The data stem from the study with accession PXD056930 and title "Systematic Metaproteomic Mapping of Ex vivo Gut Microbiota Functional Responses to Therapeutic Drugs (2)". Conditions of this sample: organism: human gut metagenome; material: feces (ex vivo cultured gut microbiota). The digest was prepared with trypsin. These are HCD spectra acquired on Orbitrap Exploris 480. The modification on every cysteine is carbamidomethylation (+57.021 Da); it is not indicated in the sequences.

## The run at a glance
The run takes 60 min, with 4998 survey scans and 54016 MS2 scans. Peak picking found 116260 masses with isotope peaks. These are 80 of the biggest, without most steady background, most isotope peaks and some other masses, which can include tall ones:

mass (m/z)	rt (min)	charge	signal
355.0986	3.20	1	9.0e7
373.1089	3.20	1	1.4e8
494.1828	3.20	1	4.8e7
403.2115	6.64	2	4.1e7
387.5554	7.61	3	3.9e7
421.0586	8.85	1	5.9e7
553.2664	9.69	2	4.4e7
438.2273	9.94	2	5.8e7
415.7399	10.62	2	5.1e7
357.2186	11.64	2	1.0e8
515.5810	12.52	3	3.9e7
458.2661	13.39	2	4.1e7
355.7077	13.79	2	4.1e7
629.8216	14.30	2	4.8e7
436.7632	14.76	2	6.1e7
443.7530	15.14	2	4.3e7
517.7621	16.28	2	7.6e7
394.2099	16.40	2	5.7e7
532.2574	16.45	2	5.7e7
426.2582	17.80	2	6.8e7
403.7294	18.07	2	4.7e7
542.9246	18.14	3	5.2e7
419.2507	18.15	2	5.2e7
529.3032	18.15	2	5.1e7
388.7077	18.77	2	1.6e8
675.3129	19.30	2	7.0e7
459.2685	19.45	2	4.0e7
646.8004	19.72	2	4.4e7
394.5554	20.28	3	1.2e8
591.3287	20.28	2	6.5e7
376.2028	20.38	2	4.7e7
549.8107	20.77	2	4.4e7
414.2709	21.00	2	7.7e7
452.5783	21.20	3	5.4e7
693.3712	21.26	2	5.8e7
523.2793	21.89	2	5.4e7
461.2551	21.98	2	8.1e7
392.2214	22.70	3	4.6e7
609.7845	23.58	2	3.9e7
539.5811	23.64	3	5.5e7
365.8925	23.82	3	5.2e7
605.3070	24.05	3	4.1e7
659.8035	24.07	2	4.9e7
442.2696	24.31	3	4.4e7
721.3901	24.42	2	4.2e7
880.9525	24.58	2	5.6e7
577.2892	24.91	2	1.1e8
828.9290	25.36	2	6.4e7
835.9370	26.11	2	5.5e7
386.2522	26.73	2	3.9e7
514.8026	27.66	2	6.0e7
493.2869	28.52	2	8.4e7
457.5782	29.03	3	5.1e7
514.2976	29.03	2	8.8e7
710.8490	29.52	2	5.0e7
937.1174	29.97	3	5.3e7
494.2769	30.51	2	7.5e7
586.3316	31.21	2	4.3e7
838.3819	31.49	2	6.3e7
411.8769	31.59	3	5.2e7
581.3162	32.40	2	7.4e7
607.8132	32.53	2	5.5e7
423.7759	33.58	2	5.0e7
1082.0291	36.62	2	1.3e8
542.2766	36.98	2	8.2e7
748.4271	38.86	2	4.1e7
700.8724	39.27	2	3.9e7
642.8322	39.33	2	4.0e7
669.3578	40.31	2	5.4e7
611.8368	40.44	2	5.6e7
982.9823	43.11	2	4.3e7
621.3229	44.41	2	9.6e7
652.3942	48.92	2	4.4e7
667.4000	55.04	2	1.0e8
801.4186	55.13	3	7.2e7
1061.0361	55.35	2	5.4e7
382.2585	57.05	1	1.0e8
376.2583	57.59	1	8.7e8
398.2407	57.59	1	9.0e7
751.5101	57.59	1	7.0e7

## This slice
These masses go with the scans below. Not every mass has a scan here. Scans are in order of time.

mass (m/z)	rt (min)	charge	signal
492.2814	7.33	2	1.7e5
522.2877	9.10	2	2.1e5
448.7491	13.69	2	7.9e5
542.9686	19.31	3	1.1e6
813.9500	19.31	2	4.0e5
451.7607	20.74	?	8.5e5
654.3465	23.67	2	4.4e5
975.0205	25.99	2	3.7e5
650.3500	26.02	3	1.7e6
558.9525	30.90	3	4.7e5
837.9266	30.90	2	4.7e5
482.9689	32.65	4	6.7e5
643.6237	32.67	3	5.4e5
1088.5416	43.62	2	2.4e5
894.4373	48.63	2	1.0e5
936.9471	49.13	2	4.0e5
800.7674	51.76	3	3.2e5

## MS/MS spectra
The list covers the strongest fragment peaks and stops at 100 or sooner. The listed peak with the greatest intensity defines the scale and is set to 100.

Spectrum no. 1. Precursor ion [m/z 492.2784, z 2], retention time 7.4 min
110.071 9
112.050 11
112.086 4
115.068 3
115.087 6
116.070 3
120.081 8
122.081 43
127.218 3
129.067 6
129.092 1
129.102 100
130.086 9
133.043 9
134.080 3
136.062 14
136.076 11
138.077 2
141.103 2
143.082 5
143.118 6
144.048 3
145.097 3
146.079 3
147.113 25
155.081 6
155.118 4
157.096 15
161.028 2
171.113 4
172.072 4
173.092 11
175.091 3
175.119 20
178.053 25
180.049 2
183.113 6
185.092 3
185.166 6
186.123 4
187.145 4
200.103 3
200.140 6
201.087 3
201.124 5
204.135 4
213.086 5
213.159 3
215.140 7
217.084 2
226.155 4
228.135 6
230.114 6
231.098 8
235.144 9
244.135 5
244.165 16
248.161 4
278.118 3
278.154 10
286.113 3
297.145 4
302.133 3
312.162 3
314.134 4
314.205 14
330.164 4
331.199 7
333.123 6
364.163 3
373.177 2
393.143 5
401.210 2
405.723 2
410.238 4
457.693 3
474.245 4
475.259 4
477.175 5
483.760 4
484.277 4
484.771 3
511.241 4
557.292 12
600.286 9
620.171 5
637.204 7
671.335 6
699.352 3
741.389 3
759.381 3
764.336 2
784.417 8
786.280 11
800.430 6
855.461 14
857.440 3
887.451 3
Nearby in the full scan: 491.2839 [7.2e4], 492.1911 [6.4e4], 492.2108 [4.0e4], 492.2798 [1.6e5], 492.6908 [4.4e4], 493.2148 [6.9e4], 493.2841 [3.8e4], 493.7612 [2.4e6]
Matched peaks: 129.102 y(1)-H2O, 147.113 y(1), 244.165 y(2), 855.461 y(8), 557.292 y(5), 130.086 y(1)-NH3, 784.417 y(7), 331.199 y(3), 183.113 b(2)-NH3, 671.335 y(6), 200.140 b(2), 483.760 parent-NH3²⁺, 226.155 y(2)-H2O, 410.238 b(4)-NH3
Proposed peptide: KALNPESPK
Match probability: 0.99

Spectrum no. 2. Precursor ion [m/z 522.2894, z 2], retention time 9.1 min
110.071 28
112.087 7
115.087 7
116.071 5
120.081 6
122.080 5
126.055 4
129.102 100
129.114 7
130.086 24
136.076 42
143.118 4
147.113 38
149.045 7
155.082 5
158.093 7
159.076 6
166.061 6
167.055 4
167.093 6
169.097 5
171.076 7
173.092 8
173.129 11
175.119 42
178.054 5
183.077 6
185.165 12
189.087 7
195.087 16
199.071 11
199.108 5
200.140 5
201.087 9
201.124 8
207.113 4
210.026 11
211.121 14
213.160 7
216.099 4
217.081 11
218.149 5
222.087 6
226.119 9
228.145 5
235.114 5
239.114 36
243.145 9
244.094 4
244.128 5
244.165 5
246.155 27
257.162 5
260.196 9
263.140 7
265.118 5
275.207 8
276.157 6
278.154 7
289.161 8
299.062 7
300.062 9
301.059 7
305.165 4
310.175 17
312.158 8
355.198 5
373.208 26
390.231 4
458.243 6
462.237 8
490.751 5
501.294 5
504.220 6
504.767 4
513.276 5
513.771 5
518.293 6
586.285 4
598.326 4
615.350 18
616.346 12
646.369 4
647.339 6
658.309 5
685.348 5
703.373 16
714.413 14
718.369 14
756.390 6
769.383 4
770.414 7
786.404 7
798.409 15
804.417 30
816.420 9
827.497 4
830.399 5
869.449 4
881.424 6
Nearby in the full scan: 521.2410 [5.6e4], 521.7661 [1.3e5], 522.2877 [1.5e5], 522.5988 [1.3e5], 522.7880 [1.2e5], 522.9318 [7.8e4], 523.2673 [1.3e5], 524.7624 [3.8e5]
Matched peaks: 129.102 y(1)-H2O, 147.113 y(1), 373.208 y(3), 130.086 y(1)-NH3, 615.350 y(5), 714.413 y(6), 199.071 b(2)-H2O, 217.081 b(2), 312.158 b(3)-H2O, 189.087 a(2), 276.157 y(2), 513.771 parent-NH3²⁺, 355.198 y(3)-H2O, 827.497 y(7)
Proposed peptide: ESLVNKPEK
Match probability: 0.99

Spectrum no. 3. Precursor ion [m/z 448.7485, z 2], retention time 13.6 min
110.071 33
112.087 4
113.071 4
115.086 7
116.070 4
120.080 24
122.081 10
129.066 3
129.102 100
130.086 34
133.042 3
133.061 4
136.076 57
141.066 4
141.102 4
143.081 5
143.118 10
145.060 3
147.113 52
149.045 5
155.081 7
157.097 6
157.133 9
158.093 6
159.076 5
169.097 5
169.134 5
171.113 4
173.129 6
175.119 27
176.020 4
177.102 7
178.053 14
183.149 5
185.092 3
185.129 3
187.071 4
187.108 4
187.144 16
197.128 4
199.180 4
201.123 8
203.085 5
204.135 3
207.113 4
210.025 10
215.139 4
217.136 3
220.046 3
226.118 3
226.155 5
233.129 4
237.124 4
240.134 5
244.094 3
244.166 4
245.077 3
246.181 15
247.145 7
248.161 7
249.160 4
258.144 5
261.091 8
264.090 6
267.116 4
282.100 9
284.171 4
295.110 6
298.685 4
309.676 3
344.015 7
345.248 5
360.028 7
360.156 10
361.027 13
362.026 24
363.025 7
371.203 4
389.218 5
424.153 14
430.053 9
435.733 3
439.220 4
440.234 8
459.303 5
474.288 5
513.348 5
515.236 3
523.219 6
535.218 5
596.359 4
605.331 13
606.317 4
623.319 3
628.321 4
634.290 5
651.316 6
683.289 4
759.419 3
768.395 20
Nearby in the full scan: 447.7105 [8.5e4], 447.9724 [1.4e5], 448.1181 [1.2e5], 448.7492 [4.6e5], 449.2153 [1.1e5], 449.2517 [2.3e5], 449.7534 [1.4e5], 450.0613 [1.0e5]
Matched peaks: 129.102 y(1)-H2O, 136.076 Y immonium, 147.113 y(1), 130.086 y(1)-NH3, 768.395 y(6), 246.181 y(2), 424.153 int YME, 605.331 y(5), 360.156 int MEV, 440.234 parent-NH3²⁺, 523.219 int YMEV, 651.316 b(5), 474.288 y(4), 634.290 b(5)-NH3, 535.218 b(4)-NH3, 345.248 y(3), 623.319 a(5)
Proposed peptide: KYMEVVK
Match probability: 0.99

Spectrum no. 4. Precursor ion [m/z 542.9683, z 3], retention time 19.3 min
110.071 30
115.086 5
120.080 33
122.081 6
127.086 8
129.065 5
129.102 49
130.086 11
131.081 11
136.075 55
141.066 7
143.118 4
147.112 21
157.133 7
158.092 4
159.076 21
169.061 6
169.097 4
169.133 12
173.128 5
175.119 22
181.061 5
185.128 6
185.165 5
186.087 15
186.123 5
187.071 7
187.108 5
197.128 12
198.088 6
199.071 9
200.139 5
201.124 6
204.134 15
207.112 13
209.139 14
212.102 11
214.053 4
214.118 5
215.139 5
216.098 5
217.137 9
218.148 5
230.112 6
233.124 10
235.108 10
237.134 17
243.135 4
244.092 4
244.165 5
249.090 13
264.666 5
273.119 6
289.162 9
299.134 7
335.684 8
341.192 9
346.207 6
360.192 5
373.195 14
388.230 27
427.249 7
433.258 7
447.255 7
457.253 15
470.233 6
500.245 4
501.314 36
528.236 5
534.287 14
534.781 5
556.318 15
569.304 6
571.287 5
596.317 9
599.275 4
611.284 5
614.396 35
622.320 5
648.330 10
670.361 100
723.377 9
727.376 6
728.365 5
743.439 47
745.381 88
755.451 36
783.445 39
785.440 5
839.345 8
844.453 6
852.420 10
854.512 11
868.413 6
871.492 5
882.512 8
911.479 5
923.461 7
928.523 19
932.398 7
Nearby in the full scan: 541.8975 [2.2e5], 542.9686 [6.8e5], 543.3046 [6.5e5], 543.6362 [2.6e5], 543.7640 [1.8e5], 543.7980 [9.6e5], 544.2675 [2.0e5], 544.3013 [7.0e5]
Matched peaks: 670.361 b(7), 745.381 y(8), 129.102 y(1)-H2O, 783.445 b(8), 755.451 a(8), 147.112 y(1), 457.253 b(5), 556.318 b(6), 373.195 y(8)²⁺, 534.287 y(6), 212.102 int TGA-H2O, 854.512 a(9), 130.086 y(1)-NH3, 648.330 y(7), 882.512 b(9), 335.684 b(7)²⁺, 447.255 y(5), 299.134 int PNS, 844.453 y(9), 201.124 y(2)-NH3, 230.112 int TGA, 727.376 y(8)-H2O, 346.207 y(4), 214.118 int AAA, 200.139 y(2)-H2O, 218.148 y(2), 528.236 int PNSTGA, 158.092 b(3)²⁺
Proposed peptide: SRAAAVNIVPNSTGAAK
Match probability: 0.99

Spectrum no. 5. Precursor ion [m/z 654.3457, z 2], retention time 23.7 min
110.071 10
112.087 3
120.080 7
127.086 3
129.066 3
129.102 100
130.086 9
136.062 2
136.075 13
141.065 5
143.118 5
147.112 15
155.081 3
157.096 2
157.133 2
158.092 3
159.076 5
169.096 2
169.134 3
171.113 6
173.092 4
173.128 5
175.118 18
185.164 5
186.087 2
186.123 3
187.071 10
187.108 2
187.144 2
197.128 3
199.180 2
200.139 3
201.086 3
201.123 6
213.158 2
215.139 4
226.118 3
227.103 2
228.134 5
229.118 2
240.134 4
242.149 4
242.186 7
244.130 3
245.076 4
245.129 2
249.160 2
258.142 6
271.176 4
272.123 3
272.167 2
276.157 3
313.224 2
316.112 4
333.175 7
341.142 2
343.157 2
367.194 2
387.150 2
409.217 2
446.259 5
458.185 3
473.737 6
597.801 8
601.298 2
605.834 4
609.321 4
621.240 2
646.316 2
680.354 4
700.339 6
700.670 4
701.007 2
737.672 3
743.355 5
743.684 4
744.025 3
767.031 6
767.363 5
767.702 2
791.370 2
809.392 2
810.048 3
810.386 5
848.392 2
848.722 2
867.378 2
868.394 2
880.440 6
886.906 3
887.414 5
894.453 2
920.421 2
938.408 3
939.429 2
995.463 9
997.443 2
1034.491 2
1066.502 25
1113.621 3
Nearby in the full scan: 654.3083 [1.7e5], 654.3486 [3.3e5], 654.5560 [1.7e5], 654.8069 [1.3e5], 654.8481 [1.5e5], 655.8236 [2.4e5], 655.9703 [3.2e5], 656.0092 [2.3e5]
Matched peaks: 129.102 y(1)-H2O, 1066.502 y(10), 147.112 y(1), 136.075 Y immonium, 130.086 y(1)-NH3, 995.463 y(9), 597.801 y(11)²⁺, 242.186 b(2), 333.175 y(3), 880.440 y(8), 258.142 y(2)-H2O, 446.259 y(4), 609.321 y(5), 276.157 y(2), 272.123 int AE(me)G, 313.224 b(3), 387.150 int DAE(me)G
Proposed peptide: LKADAE(me)GYLGEK
Match probability: 0.75
Also possible: other (confidence 0.25)

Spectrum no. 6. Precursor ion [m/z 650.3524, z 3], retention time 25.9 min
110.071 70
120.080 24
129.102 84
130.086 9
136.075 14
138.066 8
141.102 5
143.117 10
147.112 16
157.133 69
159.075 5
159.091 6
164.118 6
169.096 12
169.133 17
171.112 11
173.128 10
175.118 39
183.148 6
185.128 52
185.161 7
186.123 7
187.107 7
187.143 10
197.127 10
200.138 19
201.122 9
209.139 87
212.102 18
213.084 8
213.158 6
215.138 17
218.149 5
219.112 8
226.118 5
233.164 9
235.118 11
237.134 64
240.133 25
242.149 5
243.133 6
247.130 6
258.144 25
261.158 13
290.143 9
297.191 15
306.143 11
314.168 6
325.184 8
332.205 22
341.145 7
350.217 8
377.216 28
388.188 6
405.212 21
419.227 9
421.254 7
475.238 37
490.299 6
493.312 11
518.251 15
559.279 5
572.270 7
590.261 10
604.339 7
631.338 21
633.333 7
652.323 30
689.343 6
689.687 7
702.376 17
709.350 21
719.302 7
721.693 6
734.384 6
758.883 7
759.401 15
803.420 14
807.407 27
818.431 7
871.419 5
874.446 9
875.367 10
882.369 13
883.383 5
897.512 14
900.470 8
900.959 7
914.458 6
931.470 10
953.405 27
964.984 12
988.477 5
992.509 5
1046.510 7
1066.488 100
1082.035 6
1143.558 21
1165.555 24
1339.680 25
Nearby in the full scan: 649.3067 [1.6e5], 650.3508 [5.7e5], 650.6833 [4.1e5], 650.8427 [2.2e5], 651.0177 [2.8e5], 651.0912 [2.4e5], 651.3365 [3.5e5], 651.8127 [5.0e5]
Matched peaks: 157.133 a(2), 185.128 b(2), 175.118 y(1), 1339.680 y(12), 631.338 y(5), 1143.558 y(10), 702.376 y(6), 297.191 int PAK, 518.251 y(4), 803.420 y(7), 493.312 int PAKPV, 931.470 y(8), 874.446 y(16)-NH3²⁺, 290.143 y(2), 818.431 y(15)²⁺, 1046.510 y(9), 341.145 int PDQ, 734.384 y(13)²⁺, 914.458 y(8)-NH3, 314.168 b(3)
Proposed peptide: ALEPAKPVPDQTALVEDR
Match probability: 0.99

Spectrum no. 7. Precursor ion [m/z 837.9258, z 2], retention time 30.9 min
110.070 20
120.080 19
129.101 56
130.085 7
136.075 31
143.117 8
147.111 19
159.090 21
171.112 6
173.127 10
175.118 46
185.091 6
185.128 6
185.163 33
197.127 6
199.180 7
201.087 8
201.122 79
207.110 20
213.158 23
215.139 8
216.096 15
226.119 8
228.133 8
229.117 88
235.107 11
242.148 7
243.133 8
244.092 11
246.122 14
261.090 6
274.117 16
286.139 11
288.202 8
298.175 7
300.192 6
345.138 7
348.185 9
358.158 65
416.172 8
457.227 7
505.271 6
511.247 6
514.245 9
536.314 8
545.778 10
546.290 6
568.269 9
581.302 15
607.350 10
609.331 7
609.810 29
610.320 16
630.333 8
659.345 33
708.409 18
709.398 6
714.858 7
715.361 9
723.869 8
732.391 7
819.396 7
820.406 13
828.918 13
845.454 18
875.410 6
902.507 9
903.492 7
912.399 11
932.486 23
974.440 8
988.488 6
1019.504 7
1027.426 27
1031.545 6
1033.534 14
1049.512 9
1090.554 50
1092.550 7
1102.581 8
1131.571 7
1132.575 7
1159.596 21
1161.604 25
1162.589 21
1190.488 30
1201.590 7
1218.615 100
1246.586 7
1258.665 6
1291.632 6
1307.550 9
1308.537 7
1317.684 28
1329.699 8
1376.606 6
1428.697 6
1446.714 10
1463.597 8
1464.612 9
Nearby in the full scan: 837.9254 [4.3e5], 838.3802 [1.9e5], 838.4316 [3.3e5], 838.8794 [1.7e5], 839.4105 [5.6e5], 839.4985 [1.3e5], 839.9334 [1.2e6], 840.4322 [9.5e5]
Matched peaks: 1218.615 y(12), 229.117 b(2), 201.122 a(2), 358.158 b(3), 1090.554 y(10), 175.118 y(1), 659.345 y(13)²⁺, 609.810 y(12)²⁺, 1317.684 y(13), 1161.604 y(11), 932.486 y(8), 110.070 H immonium, 120.080 F immonium, 708.409 y(6), 845.454 y(7), 581.302 y(11)²⁺, 1033.534 y(9), 828.918 parent-H2O²⁺, 286.139 int EVG, 607.350 y(5), 545.778 y(10)²⁺, 1446.714 y(14), 514.245 b(5), 715.361 y(14)-NH3²⁺, 536.314 y(4), 723.869 y(14)²⁺, 288.202 y(2), 243.133 int LE, 228.133 int VGA, 215.139 int LE-CO, 457.227 b(4), 1201.590 y(12)-NH3, 714.858 y(14)-H2O²⁺, 1428.697 y(14)-H2O
Proposed peptide: DLEVGAGTSHTATFLR
Match probability: 0.99

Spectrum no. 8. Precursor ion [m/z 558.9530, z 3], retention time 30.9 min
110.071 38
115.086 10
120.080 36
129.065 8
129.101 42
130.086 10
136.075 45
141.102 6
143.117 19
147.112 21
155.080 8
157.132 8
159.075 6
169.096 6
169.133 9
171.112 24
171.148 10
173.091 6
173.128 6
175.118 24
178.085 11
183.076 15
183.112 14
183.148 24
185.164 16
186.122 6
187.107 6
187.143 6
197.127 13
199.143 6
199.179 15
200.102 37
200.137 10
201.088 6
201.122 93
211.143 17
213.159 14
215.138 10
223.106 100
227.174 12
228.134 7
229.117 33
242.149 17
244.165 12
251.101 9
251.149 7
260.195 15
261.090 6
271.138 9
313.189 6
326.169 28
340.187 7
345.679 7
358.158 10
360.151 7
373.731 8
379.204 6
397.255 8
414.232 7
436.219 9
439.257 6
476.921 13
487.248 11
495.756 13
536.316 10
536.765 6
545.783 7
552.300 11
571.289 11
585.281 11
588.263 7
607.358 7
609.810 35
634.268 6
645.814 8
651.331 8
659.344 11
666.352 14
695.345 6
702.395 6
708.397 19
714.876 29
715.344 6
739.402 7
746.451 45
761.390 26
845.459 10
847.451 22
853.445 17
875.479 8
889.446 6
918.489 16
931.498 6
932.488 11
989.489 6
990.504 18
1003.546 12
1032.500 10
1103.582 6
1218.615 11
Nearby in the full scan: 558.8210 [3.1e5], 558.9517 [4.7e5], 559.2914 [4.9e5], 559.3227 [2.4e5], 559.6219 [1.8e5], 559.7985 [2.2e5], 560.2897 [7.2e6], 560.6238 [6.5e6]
The same neutral mass as scan 7, at another charge and at about the same time. Shared peaks include that scan's y(5), y(6), y(7), y(8), y(10)²⁺, y(12), y(12)²⁺ and y(13)²⁺.
Matched peaks: 201.122 a(2), 110.071 H immonium, 120.080 F immonium, 609.810 y(12)²⁺, 229.117 b(2), 175.118 y(1), 708.397 y(6), 659.344 y(13)²⁺, 932.488 y(8), 585.281 b(6), 1218.615 y(12), 845.459 y(7), 536.316 y(4), 358.158 b(3), 607.358 y(5), 228.134 int VGA, 545.783 y(10)²⁺, 414.232 y(7)-H2O²⁺
Proposed peptide: DLEVGAGTSHTATFLR
Match probability: 0.99

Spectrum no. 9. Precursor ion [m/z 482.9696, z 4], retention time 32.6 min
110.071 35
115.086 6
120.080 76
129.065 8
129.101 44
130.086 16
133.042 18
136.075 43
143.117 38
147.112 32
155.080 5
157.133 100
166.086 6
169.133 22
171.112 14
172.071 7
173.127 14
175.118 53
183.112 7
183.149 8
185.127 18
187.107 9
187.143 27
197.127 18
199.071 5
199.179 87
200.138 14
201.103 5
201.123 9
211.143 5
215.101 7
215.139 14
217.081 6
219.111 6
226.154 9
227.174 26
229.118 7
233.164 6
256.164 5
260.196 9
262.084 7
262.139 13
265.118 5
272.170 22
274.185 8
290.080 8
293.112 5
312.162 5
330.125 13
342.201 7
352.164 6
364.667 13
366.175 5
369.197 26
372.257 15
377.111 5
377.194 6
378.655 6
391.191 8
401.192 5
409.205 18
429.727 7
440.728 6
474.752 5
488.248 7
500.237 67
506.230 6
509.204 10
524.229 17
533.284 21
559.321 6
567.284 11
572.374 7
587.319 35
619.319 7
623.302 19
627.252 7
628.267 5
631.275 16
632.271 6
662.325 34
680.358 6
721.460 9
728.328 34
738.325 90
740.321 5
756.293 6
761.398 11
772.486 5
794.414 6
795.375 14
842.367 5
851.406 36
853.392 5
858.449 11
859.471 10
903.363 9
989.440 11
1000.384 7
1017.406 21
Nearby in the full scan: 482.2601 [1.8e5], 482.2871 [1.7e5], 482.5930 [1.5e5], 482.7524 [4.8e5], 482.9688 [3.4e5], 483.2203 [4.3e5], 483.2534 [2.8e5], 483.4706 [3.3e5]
Matched peaks: 157.133 a(2), 120.080 F immonium, 500.237 y(4), 175.118 y(1), 110.071 H immonium, 728.328 y(6), 369.197 y(3), 185.127 b(2), 133.042 C(cam) immonium, 631.275 y(5), 364.667 y(6)²⁺, 989.440 y(8), 377.111 int CES, 628.267 y(10)²⁺, 842.367 y(7)
Proposed peptide: AICESLHEFNPMMGHR
Match probability: 0.99
Probably mixed in: LLDVDFDK/2 at m/z 482.75, with 147.112 y(1), 227.174 b(2), 262.139 y(2), 342.201 b(3), 409.205 y(3), 524.229 y(4), 623.302 y(5), 738.325 y(6), 851.406 y(7)

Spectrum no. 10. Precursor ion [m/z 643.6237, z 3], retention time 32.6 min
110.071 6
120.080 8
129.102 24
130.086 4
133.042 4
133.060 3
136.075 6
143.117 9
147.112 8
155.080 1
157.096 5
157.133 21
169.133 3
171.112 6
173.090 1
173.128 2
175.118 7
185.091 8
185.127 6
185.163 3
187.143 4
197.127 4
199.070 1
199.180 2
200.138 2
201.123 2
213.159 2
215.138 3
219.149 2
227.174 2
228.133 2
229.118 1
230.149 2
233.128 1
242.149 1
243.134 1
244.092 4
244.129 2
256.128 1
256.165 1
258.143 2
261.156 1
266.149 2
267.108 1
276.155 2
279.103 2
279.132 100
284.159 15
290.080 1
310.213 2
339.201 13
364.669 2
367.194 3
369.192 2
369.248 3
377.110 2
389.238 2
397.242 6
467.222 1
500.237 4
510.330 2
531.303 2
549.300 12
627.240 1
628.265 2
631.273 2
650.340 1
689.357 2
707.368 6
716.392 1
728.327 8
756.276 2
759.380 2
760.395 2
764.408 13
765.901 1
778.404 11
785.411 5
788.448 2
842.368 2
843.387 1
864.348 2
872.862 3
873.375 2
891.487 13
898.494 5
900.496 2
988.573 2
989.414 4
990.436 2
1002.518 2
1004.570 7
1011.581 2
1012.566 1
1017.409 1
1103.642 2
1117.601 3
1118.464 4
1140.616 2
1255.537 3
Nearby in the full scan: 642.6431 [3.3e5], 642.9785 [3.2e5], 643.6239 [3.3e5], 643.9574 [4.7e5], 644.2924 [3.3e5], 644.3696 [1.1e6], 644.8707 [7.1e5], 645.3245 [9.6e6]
The same neutral mass as scan 9, at another charge and at about the same time. The peaks in common include that scan's y(1), y(3), y(4), y(5), y(6), y(6)²⁺, y(7) and y(10)²⁺.
Matched peaks: 157.133 a(2), 120.080 F immonium, 728.327 y(6), 175.118 y(1), 110.071 H immonium, 185.127 b(2), 500.237 y(4), 133.042 C(cam) immonium, 1118.464 y(9), 1255.537 y(10), 872.862 y(14)²⁺, 369.192 y(3), 842.368 y(7), 628.265 y(10)²⁺, 631.273 y(5), 864.348 y(14)-NH3²⁺, 364.669 y(6)²⁺
Proposed peptide: AICESLHEFNPMMGHR
Match probability: 0.90
Probably mixed in: SPVILAGTPGTFK/2 at m/z 644.37, with 147.112 y(1), 185.091 b(2), 284.159 b(3), 397.242 b(4), 549.300 y(5), 707.368 y(7), 778.404 y(8), 891.487 y(9), 1004.570 y(10), 1103.642 y(11)

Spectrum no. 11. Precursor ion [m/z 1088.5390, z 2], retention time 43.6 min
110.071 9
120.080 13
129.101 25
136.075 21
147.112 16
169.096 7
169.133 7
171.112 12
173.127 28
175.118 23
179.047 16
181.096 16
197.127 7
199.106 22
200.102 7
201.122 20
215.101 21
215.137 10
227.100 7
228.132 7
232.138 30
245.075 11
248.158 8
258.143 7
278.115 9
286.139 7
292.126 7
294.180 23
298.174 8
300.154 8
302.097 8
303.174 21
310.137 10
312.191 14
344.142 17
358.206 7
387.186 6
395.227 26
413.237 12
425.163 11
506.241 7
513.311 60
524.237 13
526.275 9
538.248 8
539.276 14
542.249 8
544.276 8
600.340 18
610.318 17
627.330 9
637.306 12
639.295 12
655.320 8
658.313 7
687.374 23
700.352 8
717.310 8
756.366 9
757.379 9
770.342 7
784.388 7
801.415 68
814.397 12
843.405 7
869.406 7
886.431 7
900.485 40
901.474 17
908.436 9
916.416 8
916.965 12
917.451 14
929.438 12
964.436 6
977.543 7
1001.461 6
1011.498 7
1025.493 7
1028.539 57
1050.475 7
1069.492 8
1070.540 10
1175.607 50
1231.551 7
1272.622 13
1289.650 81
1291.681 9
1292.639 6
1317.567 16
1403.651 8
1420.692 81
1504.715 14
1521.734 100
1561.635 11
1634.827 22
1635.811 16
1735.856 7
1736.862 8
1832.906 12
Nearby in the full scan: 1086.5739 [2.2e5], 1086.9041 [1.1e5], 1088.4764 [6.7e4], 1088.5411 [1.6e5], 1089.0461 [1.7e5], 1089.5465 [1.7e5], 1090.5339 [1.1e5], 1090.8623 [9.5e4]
Matched peaks: 1521.734 y(14), 1420.692 y(13), 1289.650 y(12), 801.415 y(8), 513.311 y(5), 1028.539 y(10), 1175.607 y(11), 900.485 y(9), 232.138 y(2), 175.118 y(1), 687.374 y(7), 294.180 int PTL-H2O, 1634.827 y(15), 199.106 int PT, 215.101 b(2), 303.174 y(3), 600.340 y(6), 344.142 b(3), 181.096 int PT-H2O, 312.191 int PTL, 1504.715 y(14)-NH3, 120.080 F immonium, 1272.622 y(12)-NH3, 524.237 b(5)-H2O, 413.237 int PTLT, 916.965 y(17)²⁺, 1832.906 y(17), 171.112 int PT-CO, 637.306 b(6)-H2O, 245.075 int DE, 215.137 int TL, 756.366 b(7), 627.330 a(6), 908.436 y(17)-NH3²⁺, 298.174 int SPL, 542.249 b(5), 544.276 int PTLTM, 1736.862 y(16) isotope, 1403.651 y(13)-NH3, 655.320 b(6), 227.100 int EP, 784.388 y(8)-NH3, 1011.498 y(10)-NH3, 197.127 int TL-H2O, 228.132 int QV, 658.313 int PTLTMN, 1735.856 y(16), 869.406 b(8)-H2O, 1001.461 b(9)
Proposed peptide: VDEPTLTMNFQVNSSPLAGR
Match probability: 0.99

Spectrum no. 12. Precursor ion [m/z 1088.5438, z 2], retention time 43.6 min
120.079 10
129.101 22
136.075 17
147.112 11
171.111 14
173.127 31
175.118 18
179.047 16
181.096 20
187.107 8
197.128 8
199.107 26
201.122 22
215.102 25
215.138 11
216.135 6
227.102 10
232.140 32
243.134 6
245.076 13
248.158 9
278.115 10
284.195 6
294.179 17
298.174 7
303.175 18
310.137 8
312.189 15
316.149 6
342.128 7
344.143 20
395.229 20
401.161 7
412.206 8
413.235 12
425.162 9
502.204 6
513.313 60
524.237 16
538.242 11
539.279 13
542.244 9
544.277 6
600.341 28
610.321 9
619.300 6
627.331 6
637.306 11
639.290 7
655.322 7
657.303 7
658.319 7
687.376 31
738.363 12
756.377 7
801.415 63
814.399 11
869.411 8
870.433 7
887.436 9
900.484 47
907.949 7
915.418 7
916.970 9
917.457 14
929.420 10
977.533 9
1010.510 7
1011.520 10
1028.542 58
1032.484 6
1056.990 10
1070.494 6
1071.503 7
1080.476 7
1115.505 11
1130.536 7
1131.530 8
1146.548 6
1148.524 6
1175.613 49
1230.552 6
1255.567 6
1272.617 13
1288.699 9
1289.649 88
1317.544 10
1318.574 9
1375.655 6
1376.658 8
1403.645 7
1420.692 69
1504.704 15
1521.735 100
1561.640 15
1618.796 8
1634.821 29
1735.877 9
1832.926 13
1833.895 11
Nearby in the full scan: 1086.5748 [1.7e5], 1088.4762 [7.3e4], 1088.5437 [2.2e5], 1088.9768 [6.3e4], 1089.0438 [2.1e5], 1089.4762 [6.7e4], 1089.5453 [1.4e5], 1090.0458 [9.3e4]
The same precursor as scan 11 and at about the same time. The peaks in common include scan 11's y(11), y(12), y(13), y(14), y(15), y(16), y(17) and y(17)²⁺.
Matched peaks: 1521.735 y(14), 1289.649 y(12), 1420.692 y(13), 801.415 y(8), 513.313 y(5), 1028.542 y(10), 1175.613 y(11), 900.484 y(9), 232.140 y(2), 687.376 y(7), 1634.821 y(15), 600.341 y(6), 199.107 int PT, 215.102 b(2), 181.096 int PT-H2O, 344.143 b(3), 175.118 y(1), 303.175 y(3), 294.179 int PTL-H2O, 524.237 b(5)-H2O, 312.189 int PTL, 1504.704 y(14)-NH3, 171.111 int PT-CO, 245.076 int DE, 1832.926 y(17), 1272.617 y(12)-NH3, 738.363 b(7)-H2O, 413.235 int PTLT, 215.138 int TL, 227.102 int EP, 1011.520 y(10)-NH3, 120.079 F immonium, 916.970 y(17)²⁺, 542.244 b(5), 1735.877 y(16), 1376.658 b(12) isotope, 197.128 int TL-H2O, 187.107 a(2), 869.411 b(8)-H2O, 658.319 int PTLTMN, 907.949 y(17)-H2O²⁺, 655.322 b(6), 342.128 int DEP, 298.174 int SPL, 756.377 b(7), 1148.524 b(10), 316.149 a(3), 1375.655 b(12), 627.331 a(6), 544.277 int PTLTM
Proposed peptide: VDEPTLTMNFQVNSSPLAGR
Match probability: 0.99

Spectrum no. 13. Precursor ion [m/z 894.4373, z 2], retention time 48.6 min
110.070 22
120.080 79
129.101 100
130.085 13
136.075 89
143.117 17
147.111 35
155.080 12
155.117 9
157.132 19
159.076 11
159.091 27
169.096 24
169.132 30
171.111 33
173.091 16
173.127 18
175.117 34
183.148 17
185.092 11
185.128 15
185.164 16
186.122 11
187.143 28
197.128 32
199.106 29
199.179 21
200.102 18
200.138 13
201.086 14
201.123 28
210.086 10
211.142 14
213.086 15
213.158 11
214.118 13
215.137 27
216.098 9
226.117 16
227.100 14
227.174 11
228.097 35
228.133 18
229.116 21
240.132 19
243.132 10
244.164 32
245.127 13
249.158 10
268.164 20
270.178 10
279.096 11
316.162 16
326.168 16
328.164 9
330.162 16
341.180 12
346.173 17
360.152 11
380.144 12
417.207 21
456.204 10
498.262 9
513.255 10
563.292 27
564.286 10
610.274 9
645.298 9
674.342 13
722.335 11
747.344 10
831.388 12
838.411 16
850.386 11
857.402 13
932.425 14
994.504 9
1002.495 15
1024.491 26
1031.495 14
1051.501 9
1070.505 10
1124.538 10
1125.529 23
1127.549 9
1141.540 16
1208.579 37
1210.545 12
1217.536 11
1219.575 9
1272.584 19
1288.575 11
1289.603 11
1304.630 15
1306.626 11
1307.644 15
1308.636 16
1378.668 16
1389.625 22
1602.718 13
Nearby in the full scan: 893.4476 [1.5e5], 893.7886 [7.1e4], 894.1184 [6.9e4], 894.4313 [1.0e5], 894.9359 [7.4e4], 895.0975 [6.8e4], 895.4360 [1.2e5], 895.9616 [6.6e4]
Matched peaks: 136.075 Y immonium, 120.080 F immonium, 1208.579 y(9)-CH4SO, 175.117 y(1), 171.111 a(2), 199.106 b(2), 159.091 W immonium, 563.292 y(4), 1024.491 y(7), 1125.529 y(8), 417.207 b(4), 1272.584 y(9), 346.173 b(3), 1308.636 y(10)-CH4SO isotope, 838.411 y(6), 316.162 int PFA, 1307.644 y(10)-CH4SO, 932.425 b(8)-H2O, 498.262 b(5)-H2O, 645.298 b(6)-H2O, 328.164 b(3)-H2O
Proposed peptide: TPFAVM(ox)TWFQPQYR
Match probability: 0.99

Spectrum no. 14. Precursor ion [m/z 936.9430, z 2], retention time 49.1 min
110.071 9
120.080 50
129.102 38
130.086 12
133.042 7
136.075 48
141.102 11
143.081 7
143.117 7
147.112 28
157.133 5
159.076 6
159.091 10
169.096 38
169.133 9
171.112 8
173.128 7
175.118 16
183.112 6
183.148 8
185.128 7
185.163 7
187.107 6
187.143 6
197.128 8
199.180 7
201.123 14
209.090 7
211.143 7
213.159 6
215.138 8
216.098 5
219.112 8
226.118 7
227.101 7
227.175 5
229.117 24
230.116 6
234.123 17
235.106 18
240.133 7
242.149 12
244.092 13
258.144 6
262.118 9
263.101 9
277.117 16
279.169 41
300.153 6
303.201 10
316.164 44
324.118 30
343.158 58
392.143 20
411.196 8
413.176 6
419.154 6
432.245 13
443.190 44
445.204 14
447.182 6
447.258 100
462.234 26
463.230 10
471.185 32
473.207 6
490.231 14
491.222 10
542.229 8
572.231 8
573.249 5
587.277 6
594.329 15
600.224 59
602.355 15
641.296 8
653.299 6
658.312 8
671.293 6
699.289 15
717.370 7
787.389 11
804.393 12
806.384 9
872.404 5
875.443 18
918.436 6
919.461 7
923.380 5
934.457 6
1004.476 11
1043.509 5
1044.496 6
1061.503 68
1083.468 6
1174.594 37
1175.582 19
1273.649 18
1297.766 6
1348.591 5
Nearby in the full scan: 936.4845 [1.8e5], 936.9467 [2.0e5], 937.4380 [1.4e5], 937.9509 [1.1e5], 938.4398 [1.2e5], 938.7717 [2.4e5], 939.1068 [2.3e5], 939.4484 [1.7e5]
Matched peaks: 1061.503 y(11), 600.224 b(5), 120.080 F immonium, 443.190 a(4), 129.102 y(1)-H2O, 1174.594 y(12), 471.185 b(4), 324.118 b(3), 147.112 y(1), 392.143 int DFE, 1273.649 y(13), 875.443 y(9), 699.289 b(6), 602.355 y(6), 432.245 y(4), 130.086 y(1)-NH3, 804.393 y(8), 1004.476 y(10), 787.389 y(8)-NH3, 303.201 y(3), 572.231 a(5), 209.090 b(2), 717.370 y(7), 300.153 int IGE, 1044.496 y(11)-NH3, 872.404 y(17)-H2O²⁺, 1043.509 y(11)-H2O
Proposed peptide: (pyro)-QPDFEVIGEASDGLEGVK
Match probability: 0.99

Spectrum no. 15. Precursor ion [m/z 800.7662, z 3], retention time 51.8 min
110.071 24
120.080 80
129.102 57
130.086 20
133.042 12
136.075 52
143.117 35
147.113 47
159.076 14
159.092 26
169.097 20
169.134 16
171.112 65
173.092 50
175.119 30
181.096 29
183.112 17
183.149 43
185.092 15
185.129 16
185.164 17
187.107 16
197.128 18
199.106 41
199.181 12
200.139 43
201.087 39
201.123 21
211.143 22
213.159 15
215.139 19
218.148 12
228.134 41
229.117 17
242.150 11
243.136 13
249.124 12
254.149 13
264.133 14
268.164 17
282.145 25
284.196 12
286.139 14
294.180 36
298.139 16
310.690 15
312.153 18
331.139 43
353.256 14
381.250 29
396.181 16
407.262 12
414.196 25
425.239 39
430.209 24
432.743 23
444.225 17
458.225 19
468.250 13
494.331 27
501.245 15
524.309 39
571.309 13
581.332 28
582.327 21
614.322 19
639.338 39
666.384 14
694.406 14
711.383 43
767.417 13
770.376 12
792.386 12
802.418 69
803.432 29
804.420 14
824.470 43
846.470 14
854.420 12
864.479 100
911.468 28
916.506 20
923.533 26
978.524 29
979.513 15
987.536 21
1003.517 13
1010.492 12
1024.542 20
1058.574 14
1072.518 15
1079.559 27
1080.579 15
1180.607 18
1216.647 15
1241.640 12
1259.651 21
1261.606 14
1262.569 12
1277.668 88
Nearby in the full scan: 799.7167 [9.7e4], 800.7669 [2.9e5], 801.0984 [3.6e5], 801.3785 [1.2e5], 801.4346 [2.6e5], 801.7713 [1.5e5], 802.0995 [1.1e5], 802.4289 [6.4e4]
Matched peaks: 864.479 y(8), 1277.668 y(12), 120.080 F immonium, 129.102 y(1)-H2O, 173.092 a(2), 147.113 y(1), 331.139 int ICG, 201.087 b(2), 639.338 y(12)²⁺, 294.180 y(2), 978.524 y(9), 381.250 int PIGI, 581.332 b(6), 911.468 b(9), 1079.559 y(10), 494.331 int PIGII, 414.196 int PTTN, 430.209 int CGIV, 432.743 y(8)²⁺, 1259.651 y(12)-H2O, 130.086 y(1)-NH3, 1024.542 b(10), 458.225 int PTSTA, 1180.607 y(11), 268.164 int PIG, 444.225 int GIIC, 298.139 b(3), 694.406 b(7), 286.139 int PTS, 666.384 y(6), 846.470 y(8)-H2O, 468.250 b(5), 767.417 y(7), 571.309 int PTSTAI, 133.042 C(cam) immonium, 284.196 int IGI, 407.262 y(3)
Proposed peptide: AEPIGIICGIVPTTNPTSTAIFK
Match probability: 0.99

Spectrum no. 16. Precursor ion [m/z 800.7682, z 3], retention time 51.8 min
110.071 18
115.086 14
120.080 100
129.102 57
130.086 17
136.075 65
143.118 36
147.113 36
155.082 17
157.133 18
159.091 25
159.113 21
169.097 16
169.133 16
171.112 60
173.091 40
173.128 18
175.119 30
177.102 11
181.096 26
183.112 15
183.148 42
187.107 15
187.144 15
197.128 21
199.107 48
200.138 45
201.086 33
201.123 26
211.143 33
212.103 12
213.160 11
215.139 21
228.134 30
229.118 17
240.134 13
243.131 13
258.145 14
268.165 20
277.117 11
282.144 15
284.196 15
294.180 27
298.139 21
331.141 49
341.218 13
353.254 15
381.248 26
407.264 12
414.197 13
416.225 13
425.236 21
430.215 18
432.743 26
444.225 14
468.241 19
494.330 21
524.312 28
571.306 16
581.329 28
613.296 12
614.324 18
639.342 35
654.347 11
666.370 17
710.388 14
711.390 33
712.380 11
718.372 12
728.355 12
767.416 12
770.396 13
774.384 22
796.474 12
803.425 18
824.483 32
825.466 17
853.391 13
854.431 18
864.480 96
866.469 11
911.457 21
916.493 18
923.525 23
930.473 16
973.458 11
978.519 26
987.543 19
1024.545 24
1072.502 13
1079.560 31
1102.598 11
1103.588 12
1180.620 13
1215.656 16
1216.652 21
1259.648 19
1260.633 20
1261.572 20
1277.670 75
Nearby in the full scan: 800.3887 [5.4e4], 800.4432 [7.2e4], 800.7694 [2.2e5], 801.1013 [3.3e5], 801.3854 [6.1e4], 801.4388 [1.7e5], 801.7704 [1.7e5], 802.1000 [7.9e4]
The same precursor as scan 15 and at about the same time. The peaks in common include that scan's y(7), y(8), y(8)²⁺, y(9), y(10), y(11), y(12) and y(12)²⁺.
Matched peaks: 120.080 F immonium, 864.480 y(8), 1277.670 y(12), 129.102 y(1)-H2O, 331.141 int ICG, 173.091 a(2), 147.113 y(1), 639.342 y(12)²⁺, 201.086 b(2), 1079.560 y(10), 581.329 b(6), 294.180 y(2), 381.248 int PIGI, 432.743 y(8)²⁺, 978.519 y(9), 1024.545 b(10), 494.330 int PIGII, 911.457 b(9), 298.139 b(3), 268.165 int PIG, 1260.633 y(12)-NH3, 468.241 b(5), 1259.648 y(12)-H2O, 854.431 b(8), 666.370 y(6), 130.086 y(1)-NH3, 571.306 int PTSTAI, 284.196 int IGI, 444.225 int GIIC, 1180.620 y(11), 414.197 int PTTN, 407.264 y(3), 767.416 y(7)
Proposed peptide: AEPIGIICGIVPTTNPTSTAIFK
Match probability: 0.99

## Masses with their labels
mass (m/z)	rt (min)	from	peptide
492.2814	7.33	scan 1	KALNPESPK
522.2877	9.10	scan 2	ESLVNKPEK
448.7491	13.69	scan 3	KYMEVVK
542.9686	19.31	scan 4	SRAAAVNIVPNSTGAAK
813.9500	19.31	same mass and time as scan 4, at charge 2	SRAAAVNIVPNSTGAAK
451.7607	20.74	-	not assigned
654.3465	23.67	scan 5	LKADAE(me)GYLGEK (uncertain)
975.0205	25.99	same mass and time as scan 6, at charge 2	ALEPAKPVPDQTALVEDR
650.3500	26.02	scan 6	ALEPAKPVPDQTALVEDR
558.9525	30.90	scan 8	DLEVGAGTSHTATFLR
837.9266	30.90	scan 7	DLEVGAGTSHTATFLR
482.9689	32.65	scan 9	AICESLHEFNPMMGHR
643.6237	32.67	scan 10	AICESLHEFNPMMGHR
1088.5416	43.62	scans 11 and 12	VDEPTLTMNFQVNSSPLAGR
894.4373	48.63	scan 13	TPFAVM(ox)TWFQPQYR
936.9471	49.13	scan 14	(pyro)-QPDFEVIGEASDGLEGVK
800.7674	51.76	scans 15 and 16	AEPIGIICGIVPTTNPTSTAIFK